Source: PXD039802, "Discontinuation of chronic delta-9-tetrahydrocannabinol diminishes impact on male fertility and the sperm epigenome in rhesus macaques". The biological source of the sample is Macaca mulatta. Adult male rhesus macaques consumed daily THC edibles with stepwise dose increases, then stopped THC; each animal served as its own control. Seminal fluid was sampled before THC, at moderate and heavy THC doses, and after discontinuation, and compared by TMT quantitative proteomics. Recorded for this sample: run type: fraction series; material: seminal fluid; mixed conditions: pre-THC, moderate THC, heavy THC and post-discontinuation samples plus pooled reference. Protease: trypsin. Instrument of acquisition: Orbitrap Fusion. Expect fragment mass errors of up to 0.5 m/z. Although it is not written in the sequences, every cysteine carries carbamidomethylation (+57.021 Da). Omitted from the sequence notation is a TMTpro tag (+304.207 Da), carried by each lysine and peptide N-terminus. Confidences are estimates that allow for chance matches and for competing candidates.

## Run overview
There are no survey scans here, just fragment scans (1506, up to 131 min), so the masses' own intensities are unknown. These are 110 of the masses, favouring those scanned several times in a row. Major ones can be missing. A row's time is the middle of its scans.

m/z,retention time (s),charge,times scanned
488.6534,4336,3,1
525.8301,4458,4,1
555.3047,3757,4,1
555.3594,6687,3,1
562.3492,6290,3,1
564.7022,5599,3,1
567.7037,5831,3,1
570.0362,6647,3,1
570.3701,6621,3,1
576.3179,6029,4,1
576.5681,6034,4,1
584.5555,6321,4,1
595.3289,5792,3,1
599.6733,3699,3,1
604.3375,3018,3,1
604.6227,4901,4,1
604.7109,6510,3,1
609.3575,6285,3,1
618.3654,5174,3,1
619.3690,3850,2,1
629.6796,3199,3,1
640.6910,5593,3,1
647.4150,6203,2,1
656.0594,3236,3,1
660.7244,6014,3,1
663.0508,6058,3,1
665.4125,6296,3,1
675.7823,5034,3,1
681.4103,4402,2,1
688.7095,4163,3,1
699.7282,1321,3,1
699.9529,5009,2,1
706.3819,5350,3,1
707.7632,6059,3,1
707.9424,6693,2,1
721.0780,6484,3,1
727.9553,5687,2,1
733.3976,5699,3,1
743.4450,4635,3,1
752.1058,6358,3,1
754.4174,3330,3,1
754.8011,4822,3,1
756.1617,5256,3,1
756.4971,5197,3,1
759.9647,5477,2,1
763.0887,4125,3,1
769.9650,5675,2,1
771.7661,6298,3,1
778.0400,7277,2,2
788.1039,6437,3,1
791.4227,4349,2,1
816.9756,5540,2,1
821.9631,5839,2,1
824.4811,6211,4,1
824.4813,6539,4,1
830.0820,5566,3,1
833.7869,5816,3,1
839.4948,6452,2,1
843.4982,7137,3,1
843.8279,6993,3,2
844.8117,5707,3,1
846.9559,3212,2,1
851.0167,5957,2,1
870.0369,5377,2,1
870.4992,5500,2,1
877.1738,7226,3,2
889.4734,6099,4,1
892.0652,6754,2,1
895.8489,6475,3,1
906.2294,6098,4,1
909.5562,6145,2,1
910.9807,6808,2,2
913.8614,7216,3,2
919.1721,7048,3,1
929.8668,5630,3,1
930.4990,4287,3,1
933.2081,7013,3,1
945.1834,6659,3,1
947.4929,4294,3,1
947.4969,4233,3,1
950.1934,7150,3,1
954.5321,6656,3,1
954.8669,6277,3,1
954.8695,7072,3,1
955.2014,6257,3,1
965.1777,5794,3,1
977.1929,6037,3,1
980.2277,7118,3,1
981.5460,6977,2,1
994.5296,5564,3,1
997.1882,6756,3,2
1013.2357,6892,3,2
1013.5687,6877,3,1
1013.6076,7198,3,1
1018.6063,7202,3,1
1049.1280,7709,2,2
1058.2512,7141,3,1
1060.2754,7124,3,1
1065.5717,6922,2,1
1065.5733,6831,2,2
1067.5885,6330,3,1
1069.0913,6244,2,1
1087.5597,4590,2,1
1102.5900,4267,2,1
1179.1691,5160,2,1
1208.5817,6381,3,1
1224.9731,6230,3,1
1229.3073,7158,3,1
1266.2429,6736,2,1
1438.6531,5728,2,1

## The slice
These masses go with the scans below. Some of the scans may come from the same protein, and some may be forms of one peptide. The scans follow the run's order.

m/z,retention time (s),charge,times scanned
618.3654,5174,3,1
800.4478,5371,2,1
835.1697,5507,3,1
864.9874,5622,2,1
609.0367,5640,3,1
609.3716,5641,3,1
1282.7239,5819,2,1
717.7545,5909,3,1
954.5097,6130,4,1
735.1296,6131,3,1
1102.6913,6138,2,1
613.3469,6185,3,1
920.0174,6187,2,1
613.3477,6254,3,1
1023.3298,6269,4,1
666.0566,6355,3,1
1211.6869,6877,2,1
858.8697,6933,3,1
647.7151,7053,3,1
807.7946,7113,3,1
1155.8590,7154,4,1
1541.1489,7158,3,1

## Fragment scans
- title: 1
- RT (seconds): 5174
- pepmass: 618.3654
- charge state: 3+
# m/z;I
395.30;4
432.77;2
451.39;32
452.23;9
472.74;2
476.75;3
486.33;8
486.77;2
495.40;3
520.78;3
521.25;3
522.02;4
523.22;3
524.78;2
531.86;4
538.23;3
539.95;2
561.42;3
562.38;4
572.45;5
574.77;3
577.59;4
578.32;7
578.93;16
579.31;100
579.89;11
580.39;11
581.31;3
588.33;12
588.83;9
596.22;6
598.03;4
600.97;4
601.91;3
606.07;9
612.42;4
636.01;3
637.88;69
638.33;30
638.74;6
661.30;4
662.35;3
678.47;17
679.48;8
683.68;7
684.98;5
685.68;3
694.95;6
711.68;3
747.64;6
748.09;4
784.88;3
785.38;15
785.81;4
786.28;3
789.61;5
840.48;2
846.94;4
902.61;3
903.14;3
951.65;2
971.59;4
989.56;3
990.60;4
Plausible peptides: {"DQVAALSWVQK": "99%"}
From: Carboxylic ester hydrolase (CES5A, F7AIM4)
Peak assignments:
y1	451.39
y2	579.31
y3	678.47
y5	951.65
b6	902.61
b7	989.56
b8++	588.33
b9++	637.88
y1 M+1	452.23
y3 M+1	679.48

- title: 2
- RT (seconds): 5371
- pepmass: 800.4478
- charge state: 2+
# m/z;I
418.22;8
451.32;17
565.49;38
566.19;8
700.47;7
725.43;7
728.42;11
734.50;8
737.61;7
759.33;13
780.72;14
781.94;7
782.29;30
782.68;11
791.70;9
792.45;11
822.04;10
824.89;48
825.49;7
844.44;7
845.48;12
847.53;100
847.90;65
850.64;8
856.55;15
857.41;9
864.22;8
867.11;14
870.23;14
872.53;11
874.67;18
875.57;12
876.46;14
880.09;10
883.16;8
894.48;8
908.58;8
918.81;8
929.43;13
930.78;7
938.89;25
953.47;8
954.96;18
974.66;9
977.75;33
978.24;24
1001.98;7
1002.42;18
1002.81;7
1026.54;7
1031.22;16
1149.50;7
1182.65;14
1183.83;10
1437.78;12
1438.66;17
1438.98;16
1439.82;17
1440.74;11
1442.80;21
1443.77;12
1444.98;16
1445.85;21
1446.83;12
Plausible peptides: {"LCFFYNK": "90%"}
From: Afamin (AFM, A0A5F7ZHW4)
Peak assignments:
y1	451.32
y2	565.49
y3	728.42
y6	1182.65
b1	418.22
b3	725.43
b4	872.53
b6	1149.50
a4	844.44
p-H2O++	791.70
y6 M+1	1183.83

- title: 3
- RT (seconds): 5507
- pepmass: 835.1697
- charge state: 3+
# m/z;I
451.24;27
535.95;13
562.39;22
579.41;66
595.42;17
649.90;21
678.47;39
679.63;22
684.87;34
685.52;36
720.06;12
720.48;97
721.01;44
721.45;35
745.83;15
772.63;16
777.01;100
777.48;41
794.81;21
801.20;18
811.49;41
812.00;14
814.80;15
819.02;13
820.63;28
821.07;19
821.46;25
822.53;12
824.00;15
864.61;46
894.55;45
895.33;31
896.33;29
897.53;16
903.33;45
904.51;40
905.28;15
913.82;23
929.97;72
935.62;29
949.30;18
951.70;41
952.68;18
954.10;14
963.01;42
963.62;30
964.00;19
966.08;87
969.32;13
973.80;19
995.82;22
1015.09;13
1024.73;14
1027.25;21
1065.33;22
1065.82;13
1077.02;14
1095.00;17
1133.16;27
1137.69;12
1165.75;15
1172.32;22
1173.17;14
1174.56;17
Compared with scan 1, this peptide measures about 650.41 Da heavier. The peaks in common include that scan's y1, y2, y3 and y5. Moved by the same mass, divided by the ion's charge: that scan's b8++ to 913.82 (b11++ here), b9++ to 963.01 (b12++ here).
Plausible peptides: {"AFKDQVAALSWVQK": "99%"}
From: Carboxylic ester hydrolase (CES5A, F7AIM4)
Peak assignments:
y1	451.24
y2	579.41
y3	678.47
y4	864.61
y5	951.70
b4++	535.95
b7++	684.87
b8++	720.48
b9++	777.01
b10++	820.63
b11++	913.82
b12++	963.01
b13++	1027.25
y2-NH3	562.39
y3 M+1	679.63
y5 M+1	952.68

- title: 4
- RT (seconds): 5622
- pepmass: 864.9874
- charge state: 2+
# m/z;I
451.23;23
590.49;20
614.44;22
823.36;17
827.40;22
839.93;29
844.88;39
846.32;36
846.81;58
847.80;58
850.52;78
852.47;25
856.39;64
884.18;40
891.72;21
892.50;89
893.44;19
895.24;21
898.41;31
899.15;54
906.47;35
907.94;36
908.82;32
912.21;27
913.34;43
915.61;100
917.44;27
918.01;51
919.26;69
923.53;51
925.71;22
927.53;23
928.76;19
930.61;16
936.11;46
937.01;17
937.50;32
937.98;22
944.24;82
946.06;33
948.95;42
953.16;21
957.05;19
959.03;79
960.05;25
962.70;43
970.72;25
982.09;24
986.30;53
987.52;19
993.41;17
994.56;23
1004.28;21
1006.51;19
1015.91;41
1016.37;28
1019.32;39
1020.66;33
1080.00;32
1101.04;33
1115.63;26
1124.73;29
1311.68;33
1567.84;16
Plausible peptides: {"IQYFMQYK": "75%", "another sequence or form": "25%"}
From: Angiotensin-converting enzyme (ACE, A0A1D5R9B8), if the peptide is right
Peak assignments:
y1	451.23
y2	614.44
y5	1020.66
y7	1311.68
b6	1115.63

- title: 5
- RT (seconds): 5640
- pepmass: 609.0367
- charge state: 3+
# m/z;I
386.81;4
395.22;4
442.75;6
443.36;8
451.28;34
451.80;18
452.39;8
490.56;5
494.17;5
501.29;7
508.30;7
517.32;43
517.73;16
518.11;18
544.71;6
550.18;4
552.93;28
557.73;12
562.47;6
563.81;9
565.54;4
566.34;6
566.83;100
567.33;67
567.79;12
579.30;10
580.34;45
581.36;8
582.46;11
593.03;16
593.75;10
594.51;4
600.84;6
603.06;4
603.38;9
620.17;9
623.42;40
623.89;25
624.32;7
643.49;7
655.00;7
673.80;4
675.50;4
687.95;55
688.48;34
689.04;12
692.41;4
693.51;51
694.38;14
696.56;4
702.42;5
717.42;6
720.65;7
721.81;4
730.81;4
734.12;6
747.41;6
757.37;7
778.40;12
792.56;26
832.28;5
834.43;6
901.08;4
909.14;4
Plausible peptides: {"LFHSLMVLEK": "99%"}
From: Alpha-mannosidase (MAN2A1, H9EVC7)
Peak assignments:
y1	451.28
y2	580.34
y3	693.51
y4	792.56
b2	565.54
b3	702.42
b5++	451.80
b6++	517.32
b7++	566.83
b8++	623.42
b9++	687.95
y3-H2O	675.50
p-H2O+++	603.38
y2 M+1	581.36
y3 M+1	694.38

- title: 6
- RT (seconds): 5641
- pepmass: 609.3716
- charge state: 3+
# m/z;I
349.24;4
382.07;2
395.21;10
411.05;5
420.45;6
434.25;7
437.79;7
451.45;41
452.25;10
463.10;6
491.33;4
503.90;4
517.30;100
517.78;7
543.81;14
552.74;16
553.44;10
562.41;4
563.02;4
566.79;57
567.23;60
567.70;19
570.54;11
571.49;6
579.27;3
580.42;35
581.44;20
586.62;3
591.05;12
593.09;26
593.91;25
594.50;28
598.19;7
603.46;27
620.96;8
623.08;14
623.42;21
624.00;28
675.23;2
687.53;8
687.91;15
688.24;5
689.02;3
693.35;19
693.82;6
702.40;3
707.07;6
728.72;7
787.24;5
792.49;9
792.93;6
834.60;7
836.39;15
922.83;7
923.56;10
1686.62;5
Plausible peptides: {"LFHSLMVLEK picked at isotope +1": "98%"}
From: Alpha-mannosidase (MAN2A1, H9EVC7)
Peak assignments:
y1	451.45
y2	580.42
y3	693.35
y4	792.49
y5	923.56
b3	702.40
b4++	395.21
b6++	517.30
b7++	567.23
b8++	623.42
b9++	687.91
y1-NH3	434.25
y7-H2O++	553.44
p-H2O+++	603.46

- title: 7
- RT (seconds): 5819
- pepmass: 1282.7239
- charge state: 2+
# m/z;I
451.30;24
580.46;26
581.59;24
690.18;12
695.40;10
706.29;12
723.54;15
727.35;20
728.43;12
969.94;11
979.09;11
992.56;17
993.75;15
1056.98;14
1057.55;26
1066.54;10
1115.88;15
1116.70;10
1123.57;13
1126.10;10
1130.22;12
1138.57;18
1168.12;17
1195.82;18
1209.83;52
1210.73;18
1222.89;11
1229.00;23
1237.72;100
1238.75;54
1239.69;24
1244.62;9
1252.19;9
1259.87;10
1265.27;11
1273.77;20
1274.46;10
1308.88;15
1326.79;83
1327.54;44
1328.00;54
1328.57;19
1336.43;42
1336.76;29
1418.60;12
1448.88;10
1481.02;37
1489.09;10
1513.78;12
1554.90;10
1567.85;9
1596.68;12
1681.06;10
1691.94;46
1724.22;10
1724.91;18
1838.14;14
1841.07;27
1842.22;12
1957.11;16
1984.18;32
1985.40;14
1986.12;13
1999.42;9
Plausible peptides: {"YVRPGGGFVPNFQLFEK picked at isotope +1": "90%"}
From: Glutathione peroxidase (GPX5, F6Q074)
Peak assignments:
y1	451.30
y2	580.46
y3	727.35
y6	1115.88
y8	1326.79
y14	1841.07
b3	723.54
b8	1138.57
b9	1237.72
b11	1448.88
b15	1984.18
b15++	992.56
y10-H2O	1554.90
b3-NH3	706.29
a3	695.40
y6 M+1	1116.70
b9 M+1	1238.75
y14 M+1	1842.22

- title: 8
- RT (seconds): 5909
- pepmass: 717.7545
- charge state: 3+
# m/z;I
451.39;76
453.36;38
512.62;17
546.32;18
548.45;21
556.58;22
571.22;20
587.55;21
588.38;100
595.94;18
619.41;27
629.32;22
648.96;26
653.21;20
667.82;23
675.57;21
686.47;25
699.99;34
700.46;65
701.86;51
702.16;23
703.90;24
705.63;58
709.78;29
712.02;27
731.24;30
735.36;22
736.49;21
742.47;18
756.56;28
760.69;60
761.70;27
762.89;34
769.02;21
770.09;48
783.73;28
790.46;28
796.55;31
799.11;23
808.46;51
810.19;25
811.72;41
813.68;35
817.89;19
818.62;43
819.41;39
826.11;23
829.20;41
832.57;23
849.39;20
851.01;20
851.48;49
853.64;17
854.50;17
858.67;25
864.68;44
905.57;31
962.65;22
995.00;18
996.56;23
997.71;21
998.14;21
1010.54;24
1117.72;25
Plausible peptides: {"SLILSPMAEGLFHK": "98%"}
From: Carboxylic ester hydrolase (CES5A, F7AIM4)
Peak assignments:
y1	451.39
y2	588.38
y3	735.36
y5	905.57
y5++	453.36
b5	818.62
b8	1117.72
b13++	851.01
b11-H2O++	699.99
p-H2O+++	712.02

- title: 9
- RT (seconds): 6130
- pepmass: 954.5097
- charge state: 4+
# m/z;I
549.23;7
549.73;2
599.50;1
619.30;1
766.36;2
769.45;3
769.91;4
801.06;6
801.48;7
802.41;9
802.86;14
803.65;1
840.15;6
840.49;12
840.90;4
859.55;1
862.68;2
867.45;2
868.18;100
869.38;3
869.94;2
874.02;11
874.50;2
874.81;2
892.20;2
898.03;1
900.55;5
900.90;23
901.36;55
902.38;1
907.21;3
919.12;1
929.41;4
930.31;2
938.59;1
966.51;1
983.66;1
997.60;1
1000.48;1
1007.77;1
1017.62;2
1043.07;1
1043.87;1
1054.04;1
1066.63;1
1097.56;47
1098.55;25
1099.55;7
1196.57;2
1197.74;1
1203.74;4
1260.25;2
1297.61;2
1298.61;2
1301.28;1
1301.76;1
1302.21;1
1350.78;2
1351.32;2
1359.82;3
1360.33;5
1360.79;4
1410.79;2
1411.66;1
Plausible peptides: {"MKETAEAFLGHPVTNAVITVPAYFNDSQR": "99%"}
From: Heat shock 70 kDa protein 1-like (HSPA1L, F7CZ86)
Peak assignments:
y7	929.41
y9	1097.56
y9++	549.23
y10	1196.57
y11	1297.61
y12	1410.79
b17+++	802.86
b19+++	874.02
a2 or b18+++	840.49
y7 M+1	930.31
y10 M+1	1197.74
y12 M+1	1411.66

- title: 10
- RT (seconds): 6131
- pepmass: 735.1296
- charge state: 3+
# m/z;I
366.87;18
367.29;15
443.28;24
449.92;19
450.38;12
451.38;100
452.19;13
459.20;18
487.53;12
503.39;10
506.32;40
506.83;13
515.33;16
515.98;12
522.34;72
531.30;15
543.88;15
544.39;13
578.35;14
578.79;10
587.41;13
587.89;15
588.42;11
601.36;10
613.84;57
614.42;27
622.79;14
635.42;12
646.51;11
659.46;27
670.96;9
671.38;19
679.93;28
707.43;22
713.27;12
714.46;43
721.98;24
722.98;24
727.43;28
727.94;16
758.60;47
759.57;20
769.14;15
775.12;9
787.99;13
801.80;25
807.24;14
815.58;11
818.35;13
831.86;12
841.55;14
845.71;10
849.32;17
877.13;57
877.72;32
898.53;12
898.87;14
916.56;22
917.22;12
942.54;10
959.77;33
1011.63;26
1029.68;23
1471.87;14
Plausible peptides: {"IIGAVGTLGSANLPLAK": "99%"}
From: Angiotensin-converting enzyme (ACE, A0A1D5R9B8)
Peak assignments:
y1	451.38
y2	522.34
y3	635.42
y4++	366.87
y5	845.71
y6	959.77
b2	531.30
b4	659.46
b5	758.60
b6	815.58
b7	916.56
b8	1029.68
b8++	515.33
b9++	543.88
b10++	587.41
b12++	679.93
b13	1471.87
b15++	841.55
b16++	877.13
y4-H2O	714.46
b7-H2O	898.53
b8-H2O	1011.63
b8-H2O++	506.32
b10-H2O++	578.35
b11-H2O++	613.84
b12-H2O++	670.96
b13-H2O++	727.43
a2	503.39
y1 M+1	452.19
b5 M+1	759.57

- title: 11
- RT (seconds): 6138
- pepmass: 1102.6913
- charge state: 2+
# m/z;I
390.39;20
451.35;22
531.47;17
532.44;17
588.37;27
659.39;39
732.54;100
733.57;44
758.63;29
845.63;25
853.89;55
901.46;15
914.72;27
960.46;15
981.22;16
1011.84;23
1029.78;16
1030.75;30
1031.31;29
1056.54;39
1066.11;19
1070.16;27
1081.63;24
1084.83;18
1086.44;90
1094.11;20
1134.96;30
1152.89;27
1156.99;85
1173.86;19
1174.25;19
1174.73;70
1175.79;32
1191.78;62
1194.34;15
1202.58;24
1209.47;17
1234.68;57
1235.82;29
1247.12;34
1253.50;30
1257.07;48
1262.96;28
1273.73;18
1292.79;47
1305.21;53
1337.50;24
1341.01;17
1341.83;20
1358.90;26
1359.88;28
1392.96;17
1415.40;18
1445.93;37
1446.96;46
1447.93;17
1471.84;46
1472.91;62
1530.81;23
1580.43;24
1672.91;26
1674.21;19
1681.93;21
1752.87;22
Plausible peptides: {"IIGAVGTLGSANLPLAK picked at isotope +1": "99%"}
From: Angiotensin-converting enzyme (ACE, A0A1D5R9B8)
Peak assignments:
y1	451.35
y4	732.54
y5	845.63
y7	1030.75
y9	1174.73
y12	1445.93
y15	1672.91
b2	531.47
b3	588.37
b4	659.39
b5	758.63
b8	1029.78
b10	1173.86
b12	1358.90
b13	1471.84
b15	1681.93
b16	1752.87
b12-NH3	1341.83
a1	390.39
y4 M+1	733.57
y9 M+1	1175.79

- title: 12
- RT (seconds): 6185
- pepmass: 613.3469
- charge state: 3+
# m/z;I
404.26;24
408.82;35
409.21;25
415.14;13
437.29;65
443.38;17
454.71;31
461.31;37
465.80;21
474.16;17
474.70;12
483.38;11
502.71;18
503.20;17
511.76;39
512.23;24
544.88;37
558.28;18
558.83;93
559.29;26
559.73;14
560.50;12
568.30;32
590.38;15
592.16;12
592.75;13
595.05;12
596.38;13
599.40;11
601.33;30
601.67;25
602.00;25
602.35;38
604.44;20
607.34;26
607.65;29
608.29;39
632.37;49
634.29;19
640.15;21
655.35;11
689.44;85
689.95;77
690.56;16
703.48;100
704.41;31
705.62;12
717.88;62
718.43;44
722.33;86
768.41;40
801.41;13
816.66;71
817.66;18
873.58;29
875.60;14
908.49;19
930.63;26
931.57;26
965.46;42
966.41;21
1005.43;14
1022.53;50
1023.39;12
Plausible peptides: {"TLLAIGGWNFGTQR": "99%"}
From: Chitotriosidase-1 (CHIT1, F7E1Y2)
Peak assignments:
y3	404.26
y4	461.31
y5	608.29
y6	722.33
y7	908.49
y7++	454.71
y8	965.46
y8++	483.38
y9	1022.53
y9++	511.76
y10++	568.30
b3	632.37
b4	703.48
b5	816.66
b6	873.58
b7	930.63
b7++	465.80
b8++	558.83
b10++	689.44
b11++	717.88
b12++	768.41
a3	604.44
b4 M+1	704.41
b5 M+1	817.66
y8 M+1	966.41
y9 M+1	1023.39

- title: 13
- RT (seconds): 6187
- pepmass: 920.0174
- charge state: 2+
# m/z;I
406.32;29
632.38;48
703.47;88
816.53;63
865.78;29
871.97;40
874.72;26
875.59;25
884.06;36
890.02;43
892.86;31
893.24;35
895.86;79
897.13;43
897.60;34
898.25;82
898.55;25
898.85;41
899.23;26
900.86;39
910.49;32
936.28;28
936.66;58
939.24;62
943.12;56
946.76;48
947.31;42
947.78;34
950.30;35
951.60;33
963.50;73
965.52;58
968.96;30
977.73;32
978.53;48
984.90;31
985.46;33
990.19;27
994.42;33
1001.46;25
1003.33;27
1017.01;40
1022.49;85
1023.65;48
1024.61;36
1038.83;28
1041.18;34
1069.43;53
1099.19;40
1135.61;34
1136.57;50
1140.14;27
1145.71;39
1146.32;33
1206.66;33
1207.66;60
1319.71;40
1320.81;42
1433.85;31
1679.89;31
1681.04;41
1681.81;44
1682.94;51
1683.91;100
Plausible peptides: {"TLLAIGGWNFGTQR picked at isotope +1": "80%", "another sequence or form": "20%"}
From: Chitotriosidase-1 (CHIT1, F7E1Y2), if the peptide is right
Peak assignments:
y8	965.52
y9	1022.49
y10	1135.61
y11	1206.66
y12	1319.71
b1	406.32
b3	632.38
b4	703.47
b5	816.53
p-H2O++	910.49
y9 M+1	1023.65

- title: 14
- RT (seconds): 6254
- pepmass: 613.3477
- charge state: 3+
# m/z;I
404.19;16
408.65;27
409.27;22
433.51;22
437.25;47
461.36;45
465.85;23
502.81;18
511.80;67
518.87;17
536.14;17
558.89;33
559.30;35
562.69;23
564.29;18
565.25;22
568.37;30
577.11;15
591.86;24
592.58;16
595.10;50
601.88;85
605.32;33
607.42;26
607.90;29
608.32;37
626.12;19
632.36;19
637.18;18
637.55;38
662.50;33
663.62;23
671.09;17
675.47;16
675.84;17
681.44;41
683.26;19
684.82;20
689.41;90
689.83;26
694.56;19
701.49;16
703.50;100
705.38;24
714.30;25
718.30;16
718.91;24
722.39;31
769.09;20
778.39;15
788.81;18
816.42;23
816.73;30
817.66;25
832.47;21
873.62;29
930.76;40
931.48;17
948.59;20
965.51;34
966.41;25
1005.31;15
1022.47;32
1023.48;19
The same precursor as scan 12. Shared peaks include that scan's y3, y4, y5, y6, y8, y9, y9++ and y10++.
Plausible peptides: {"TLLAIGGWNFGTQR": "99%"}
From: Chitotriosidase-1 (CHIT1, F7E1Y2)
Peak assignments:
y3	404.19
y4	461.36
y5	608.32
y6	722.39
y8	965.51
y9	1022.47
y9++	511.80
y10++	568.37
b4	703.50
b5	816.73
b6	873.62
b7	930.76
b7++	465.85
b8++	558.89
b10++	689.41
b13++	832.47
y6-NH3	705.38
a4	675.47
y8 M+1	966.41
y9 M+1	1023.48

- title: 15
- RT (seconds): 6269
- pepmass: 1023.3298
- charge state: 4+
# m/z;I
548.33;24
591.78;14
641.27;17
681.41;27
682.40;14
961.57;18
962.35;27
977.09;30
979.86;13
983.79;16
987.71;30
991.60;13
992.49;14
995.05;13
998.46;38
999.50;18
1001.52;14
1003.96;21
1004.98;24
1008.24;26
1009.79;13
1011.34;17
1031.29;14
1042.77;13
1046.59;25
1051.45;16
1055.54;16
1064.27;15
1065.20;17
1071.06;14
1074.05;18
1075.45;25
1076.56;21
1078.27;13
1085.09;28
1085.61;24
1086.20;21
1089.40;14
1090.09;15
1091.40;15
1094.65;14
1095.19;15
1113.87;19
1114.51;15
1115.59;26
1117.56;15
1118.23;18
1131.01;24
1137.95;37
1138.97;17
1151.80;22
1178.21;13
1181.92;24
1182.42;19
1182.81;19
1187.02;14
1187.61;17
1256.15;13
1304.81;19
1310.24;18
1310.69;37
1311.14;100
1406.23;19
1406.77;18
Plausible peptides: {"FNDPVVQSDMKLWPFQVINEGGKPK": "60%", "another sequence or form": "40%"}
From: Heat shock 70 kDa protein 1-like (HSPA1L, F7CZ86), if the peptide is right
Peak assignments:
y2	548.33
y5	1094.65
b3	681.41
b13++	1085.09
b3 M+1	682.40

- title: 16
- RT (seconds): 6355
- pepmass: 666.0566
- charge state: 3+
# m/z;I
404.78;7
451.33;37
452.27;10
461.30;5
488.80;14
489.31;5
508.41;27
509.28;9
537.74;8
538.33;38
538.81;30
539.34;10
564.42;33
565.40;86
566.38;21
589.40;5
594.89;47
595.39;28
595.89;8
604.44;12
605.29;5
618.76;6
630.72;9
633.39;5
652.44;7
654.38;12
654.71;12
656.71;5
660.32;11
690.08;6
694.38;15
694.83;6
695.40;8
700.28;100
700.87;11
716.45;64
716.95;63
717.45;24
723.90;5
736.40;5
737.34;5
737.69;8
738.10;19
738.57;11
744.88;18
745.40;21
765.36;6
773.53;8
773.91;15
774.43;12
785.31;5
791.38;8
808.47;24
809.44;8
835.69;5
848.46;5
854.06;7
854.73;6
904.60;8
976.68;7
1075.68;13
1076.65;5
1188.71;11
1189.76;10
Plausible peptides: {"LWPFQVINEGGK": "99%"}
From: Heat shock 70 kDa protein 1-like (HSPA1L, F7CZ86)
Peak assignments:
y1	451.33
y2	508.41
y3	565.40
y4	694.38
y5	808.47
y5++	404.78
y6++	461.30
b2	604.44
b4	848.46
b5	976.68
b5++	488.80
b6	1075.68
b6++	538.33
b7	1188.71
b7++	594.89
b9++	716.45
b10++	745.40
b11++	773.91
y5-NH3	791.38
p-H2O+++	660.32
y1 M+1	452.27
y2 M+1	509.28
y3 M+1	566.38
b2 M+1	605.29
y5 M+1	809.44
b6 M+1	1076.65
b7 M+1	1189.76

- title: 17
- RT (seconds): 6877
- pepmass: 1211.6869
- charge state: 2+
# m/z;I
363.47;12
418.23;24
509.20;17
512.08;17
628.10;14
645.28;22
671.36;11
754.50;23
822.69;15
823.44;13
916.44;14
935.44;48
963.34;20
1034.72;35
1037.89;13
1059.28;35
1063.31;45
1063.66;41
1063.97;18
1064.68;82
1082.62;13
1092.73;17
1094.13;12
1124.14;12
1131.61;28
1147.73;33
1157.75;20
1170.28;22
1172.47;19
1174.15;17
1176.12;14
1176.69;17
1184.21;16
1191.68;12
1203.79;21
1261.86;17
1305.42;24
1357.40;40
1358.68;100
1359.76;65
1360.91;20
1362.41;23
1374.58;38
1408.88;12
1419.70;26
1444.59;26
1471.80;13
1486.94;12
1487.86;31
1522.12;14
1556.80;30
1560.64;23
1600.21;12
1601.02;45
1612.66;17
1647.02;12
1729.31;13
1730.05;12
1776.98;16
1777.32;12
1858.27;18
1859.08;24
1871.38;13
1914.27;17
Plausible peptides: {"LFQELQPLYLNLHAYVR picked at isotope +1": "99%"}
From: Angiotensin-converting enzyme (ACE, A0A1D5R9B8)
Peak assignments:
y5	645.28
y11	1358.68
b1	418.23
b5	935.44
b6	1063.66
b12	1776.98
b16++	1124.14
y9-NH3	1131.61
b9-NH3	1419.70
y11 M+1	1359.76

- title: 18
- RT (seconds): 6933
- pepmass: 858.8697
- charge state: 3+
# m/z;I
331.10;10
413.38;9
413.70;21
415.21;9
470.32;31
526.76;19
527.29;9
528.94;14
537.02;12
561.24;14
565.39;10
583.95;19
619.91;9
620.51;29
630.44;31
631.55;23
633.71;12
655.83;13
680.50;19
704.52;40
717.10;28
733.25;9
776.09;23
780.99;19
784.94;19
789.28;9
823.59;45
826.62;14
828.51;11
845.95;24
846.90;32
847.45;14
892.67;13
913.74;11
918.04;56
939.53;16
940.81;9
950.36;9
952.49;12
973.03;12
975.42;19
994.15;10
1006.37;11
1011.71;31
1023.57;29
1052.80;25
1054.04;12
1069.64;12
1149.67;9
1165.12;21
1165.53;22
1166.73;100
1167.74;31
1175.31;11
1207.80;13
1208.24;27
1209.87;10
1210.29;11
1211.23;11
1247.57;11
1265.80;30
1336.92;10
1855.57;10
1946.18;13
Plausible peptides: {"LIVPVLLDAAVPAYDKIR": "99%"}
From: Syntaxin binding protein 2 (STXBP2, A0A1D5RCV4)
Peak assignments:
y6	1069.64
y7	1166.73
y8	1265.80
y8++	633.71
y9	1336.92
y10++	704.52
y15++	973.03
b3	630.44
b5	826.62
b7	1052.80
b9++	619.91
b10++	655.83
b13++	789.28
y7-NH3	1149.67
y10+++ or b6++	470.32
y7++ or y13+++	583.95

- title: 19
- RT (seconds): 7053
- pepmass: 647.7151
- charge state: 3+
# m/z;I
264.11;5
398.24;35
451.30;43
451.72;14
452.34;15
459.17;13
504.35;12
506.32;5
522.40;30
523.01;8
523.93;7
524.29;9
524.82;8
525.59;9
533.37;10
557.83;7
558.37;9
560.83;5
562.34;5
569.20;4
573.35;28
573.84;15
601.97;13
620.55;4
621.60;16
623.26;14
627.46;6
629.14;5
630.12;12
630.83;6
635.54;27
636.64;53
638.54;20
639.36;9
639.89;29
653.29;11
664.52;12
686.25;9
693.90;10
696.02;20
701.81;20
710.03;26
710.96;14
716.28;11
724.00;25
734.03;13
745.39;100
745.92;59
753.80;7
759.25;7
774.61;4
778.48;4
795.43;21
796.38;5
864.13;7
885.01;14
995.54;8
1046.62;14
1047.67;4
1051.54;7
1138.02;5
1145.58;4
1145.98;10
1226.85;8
Plausible peptides: no reliable match

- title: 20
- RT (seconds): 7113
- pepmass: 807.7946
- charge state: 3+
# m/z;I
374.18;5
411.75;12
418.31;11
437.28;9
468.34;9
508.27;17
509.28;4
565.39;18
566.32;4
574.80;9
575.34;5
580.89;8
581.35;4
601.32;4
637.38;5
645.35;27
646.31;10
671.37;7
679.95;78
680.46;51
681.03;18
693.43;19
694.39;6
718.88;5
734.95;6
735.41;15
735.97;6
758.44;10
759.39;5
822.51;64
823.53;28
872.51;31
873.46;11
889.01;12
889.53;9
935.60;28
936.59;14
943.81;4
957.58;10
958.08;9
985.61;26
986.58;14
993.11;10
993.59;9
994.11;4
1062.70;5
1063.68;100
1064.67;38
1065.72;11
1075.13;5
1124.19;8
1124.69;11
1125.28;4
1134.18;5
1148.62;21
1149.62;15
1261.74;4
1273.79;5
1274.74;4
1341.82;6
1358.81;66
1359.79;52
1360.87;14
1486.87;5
Plausible peptides: {"LFQELQPLYLNLHAYVR": "99%"}
From: Angiotensin-converting enzyme (ACE, A0A1D5R9B8)
Peak assignments:
y3	437.28
y4	508.27
y5	645.35
y6	758.44
y7	872.51
y8	985.61
y9	1148.62
y9++	574.80
y10	1261.74
y11	1358.81
y11++	679.95
y12	1486.87
b1	418.31
b2	565.39
b3	693.43
b4	822.51
b4++	411.75
b5	935.60
b5++	468.34
b6	1063.68
b7++	580.89
b8	1273.79
b8++	637.38
b9++	718.88
b12++	889.01
b13++	957.58
b14++	993.11
b16++	1124.19
y11-NH3	1341.82
y12-H2O++	734.95
y4 M+1	509.28
b2 M+1	566.32
y5 M+1	646.31
b3 M+1	694.39
y6 M+1	759.39
b4 M+1	823.53
y7 M+1	873.46
b5 M+1	936.59
y8 M+1	986.58
b6 M+1	1064.67
y9 M+1	1149.62
b8 M+1	1274.74
y11 M+1	1359.79

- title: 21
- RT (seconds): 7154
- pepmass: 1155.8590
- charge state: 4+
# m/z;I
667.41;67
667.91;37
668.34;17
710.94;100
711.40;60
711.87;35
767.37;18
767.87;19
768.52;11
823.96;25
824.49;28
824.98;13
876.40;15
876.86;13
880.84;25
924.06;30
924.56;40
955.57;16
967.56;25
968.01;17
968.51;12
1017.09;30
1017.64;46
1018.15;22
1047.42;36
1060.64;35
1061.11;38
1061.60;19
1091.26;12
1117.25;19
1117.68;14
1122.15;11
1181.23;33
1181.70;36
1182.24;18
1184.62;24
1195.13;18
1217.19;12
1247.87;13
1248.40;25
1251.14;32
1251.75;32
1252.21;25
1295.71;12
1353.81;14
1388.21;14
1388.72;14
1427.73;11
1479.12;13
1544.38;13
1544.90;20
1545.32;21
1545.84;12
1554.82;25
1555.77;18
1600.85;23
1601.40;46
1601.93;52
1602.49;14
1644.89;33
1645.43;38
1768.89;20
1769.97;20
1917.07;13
Plausible peptides: {"NIEFFGGDPSSVTIFGESAGAISVSSLILSPMAEGLFHK": "90%"}
From: Carboxylic ester hydrolase (CES5A, F7AIM4)
Peak assignments:
y9++	667.41
y10++	710.94
y12++	823.96
y13++	880.84
y14++	924.06
y15++	967.56
y17++	1060.64
y18++	1117.25
y20++	1181.23
b5	955.57
b8	1184.62
b12	1554.82
b14	1768.89
b22++	1251.14
b28++	1544.38
b29++	1600.85
y15-NH3	1917.07
a11	1427.73
y16++ or y27-H2O+++	1017.09
b12 M+1	1555.77
b14 M+1	1769.97

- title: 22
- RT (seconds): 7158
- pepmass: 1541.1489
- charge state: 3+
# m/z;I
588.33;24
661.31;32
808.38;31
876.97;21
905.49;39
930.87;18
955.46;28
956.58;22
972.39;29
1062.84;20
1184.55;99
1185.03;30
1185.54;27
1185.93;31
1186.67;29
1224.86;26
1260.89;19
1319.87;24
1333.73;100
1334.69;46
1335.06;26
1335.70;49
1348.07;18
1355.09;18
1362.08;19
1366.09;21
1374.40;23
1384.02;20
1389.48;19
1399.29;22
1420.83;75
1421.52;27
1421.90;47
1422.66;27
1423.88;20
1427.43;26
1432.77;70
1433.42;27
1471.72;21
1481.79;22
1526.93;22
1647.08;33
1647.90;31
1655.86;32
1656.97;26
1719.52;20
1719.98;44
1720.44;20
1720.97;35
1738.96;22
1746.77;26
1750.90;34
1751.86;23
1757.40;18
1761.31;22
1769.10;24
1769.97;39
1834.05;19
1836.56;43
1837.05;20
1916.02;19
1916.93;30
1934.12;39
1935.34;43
Plausible peptides: {"NIEFFGGDPSSVTIFGESAGAISVSSLILSPMAEGLFHK picked at isotope +1": "90%"}
From: Carboxylic ester hydrolase (CES5A, F7AIM4)
Peak assignments:
y2	588.33
y5	905.49
y9	1333.73
y10	1420.83
y12	1647.08
y15	1934.12
b3	661.31
b4	808.38
b5	955.46
b8	1184.55
b13	1655.86
b14	1769.10
b15	1916.02
b14-H2O	1750.90
b21-H2O++	1185.93
b5 M+1	956.58
y9 M+1	1334.69
y12 M+1	1647.90
b13 M+1	1656.97
b14-H2O M+1	1751.86

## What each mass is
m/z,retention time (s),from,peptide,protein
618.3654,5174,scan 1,DQVAALSWVQK,CES5A
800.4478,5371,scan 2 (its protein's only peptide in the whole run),LCFFYNK,AFM (rests on one peptide)
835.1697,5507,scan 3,AFKDQVAALSWVQK,CES5A
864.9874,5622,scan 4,IQYFMQYK (uncertain),"ACE, if the peptide is right"
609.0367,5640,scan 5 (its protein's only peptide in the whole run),LFHSLMVLEK,MAN2A1 (rests on one peptide)
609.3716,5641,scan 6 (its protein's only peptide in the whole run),LFHSLMVLEK picked at isotope +1,MAN2A1 (rests on one peptide)
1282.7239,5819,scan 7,YVRPGGGFVPNFQLFEK picked at isotope +1,GPX5
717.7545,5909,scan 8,SLILSPMAEGLFHK,CES5A
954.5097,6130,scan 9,MKETAEAFLGHPVTNAVITVPAYFNDSQR,HSPA1L
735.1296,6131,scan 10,IIGAVGTLGSANLPLAK,ACE
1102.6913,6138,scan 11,IIGAVGTLGSANLPLAK picked at isotope +1,ACE
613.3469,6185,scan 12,TLLAIGGWNFGTQR,CHIT1
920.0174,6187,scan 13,TLLAIGGWNFGTQR picked at isotope +1 (uncertain),"CHIT1, if the peptide is right"
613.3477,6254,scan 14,TLLAIGGWNFGTQR,CHIT1
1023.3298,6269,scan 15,FNDPVVQSDMKLWPFQVINEGGKPK (uncertain),"HSPA1L, if the peptide is right"
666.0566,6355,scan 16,LWPFQVINEGGK,HSPA1L
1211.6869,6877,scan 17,LFQELQPLYLNLHAYVR picked at isotope +1,ACE
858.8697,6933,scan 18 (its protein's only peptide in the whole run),LIVPVLLDAAVPAYDKIR,STXBP2 (rests on one peptide)
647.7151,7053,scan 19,not assigned,-
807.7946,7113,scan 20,LFQELQPLYLNLHAYVR,ACE
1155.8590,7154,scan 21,NIEFFGGDPSSVTIFGESAGAISVSSLILSPMAEGLFHK,CES5A
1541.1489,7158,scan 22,NIEFFGGDPSSVTIFGESAGAISVSSLILSPMAEGLFHK picked at isotope +1,CES5A

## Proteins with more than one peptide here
- Scans 1, 3, 8, 21 and 22: 4 peptides of Carboxylic ester hydrolase (CES5A, F7AIM4). These scans cover residues 223-275 of its 604 residues.
- Scans 9 and 16: 2 peptides of Heat shock 70 kDa protein 1-like (HSPA1L, F7CZ86). These scans cover residues 91-102 and 129-157 of its 641 residues. Scan 15 may belong here too.
- Scans 10, 11, 17 and 20: 2 peptides of Angiotensin-converting enzyme (ACE, A0A1D5R9B8). These scans cover residues 121-137 and 842-858 of its 1307 residues. Scan 4 may belong here too.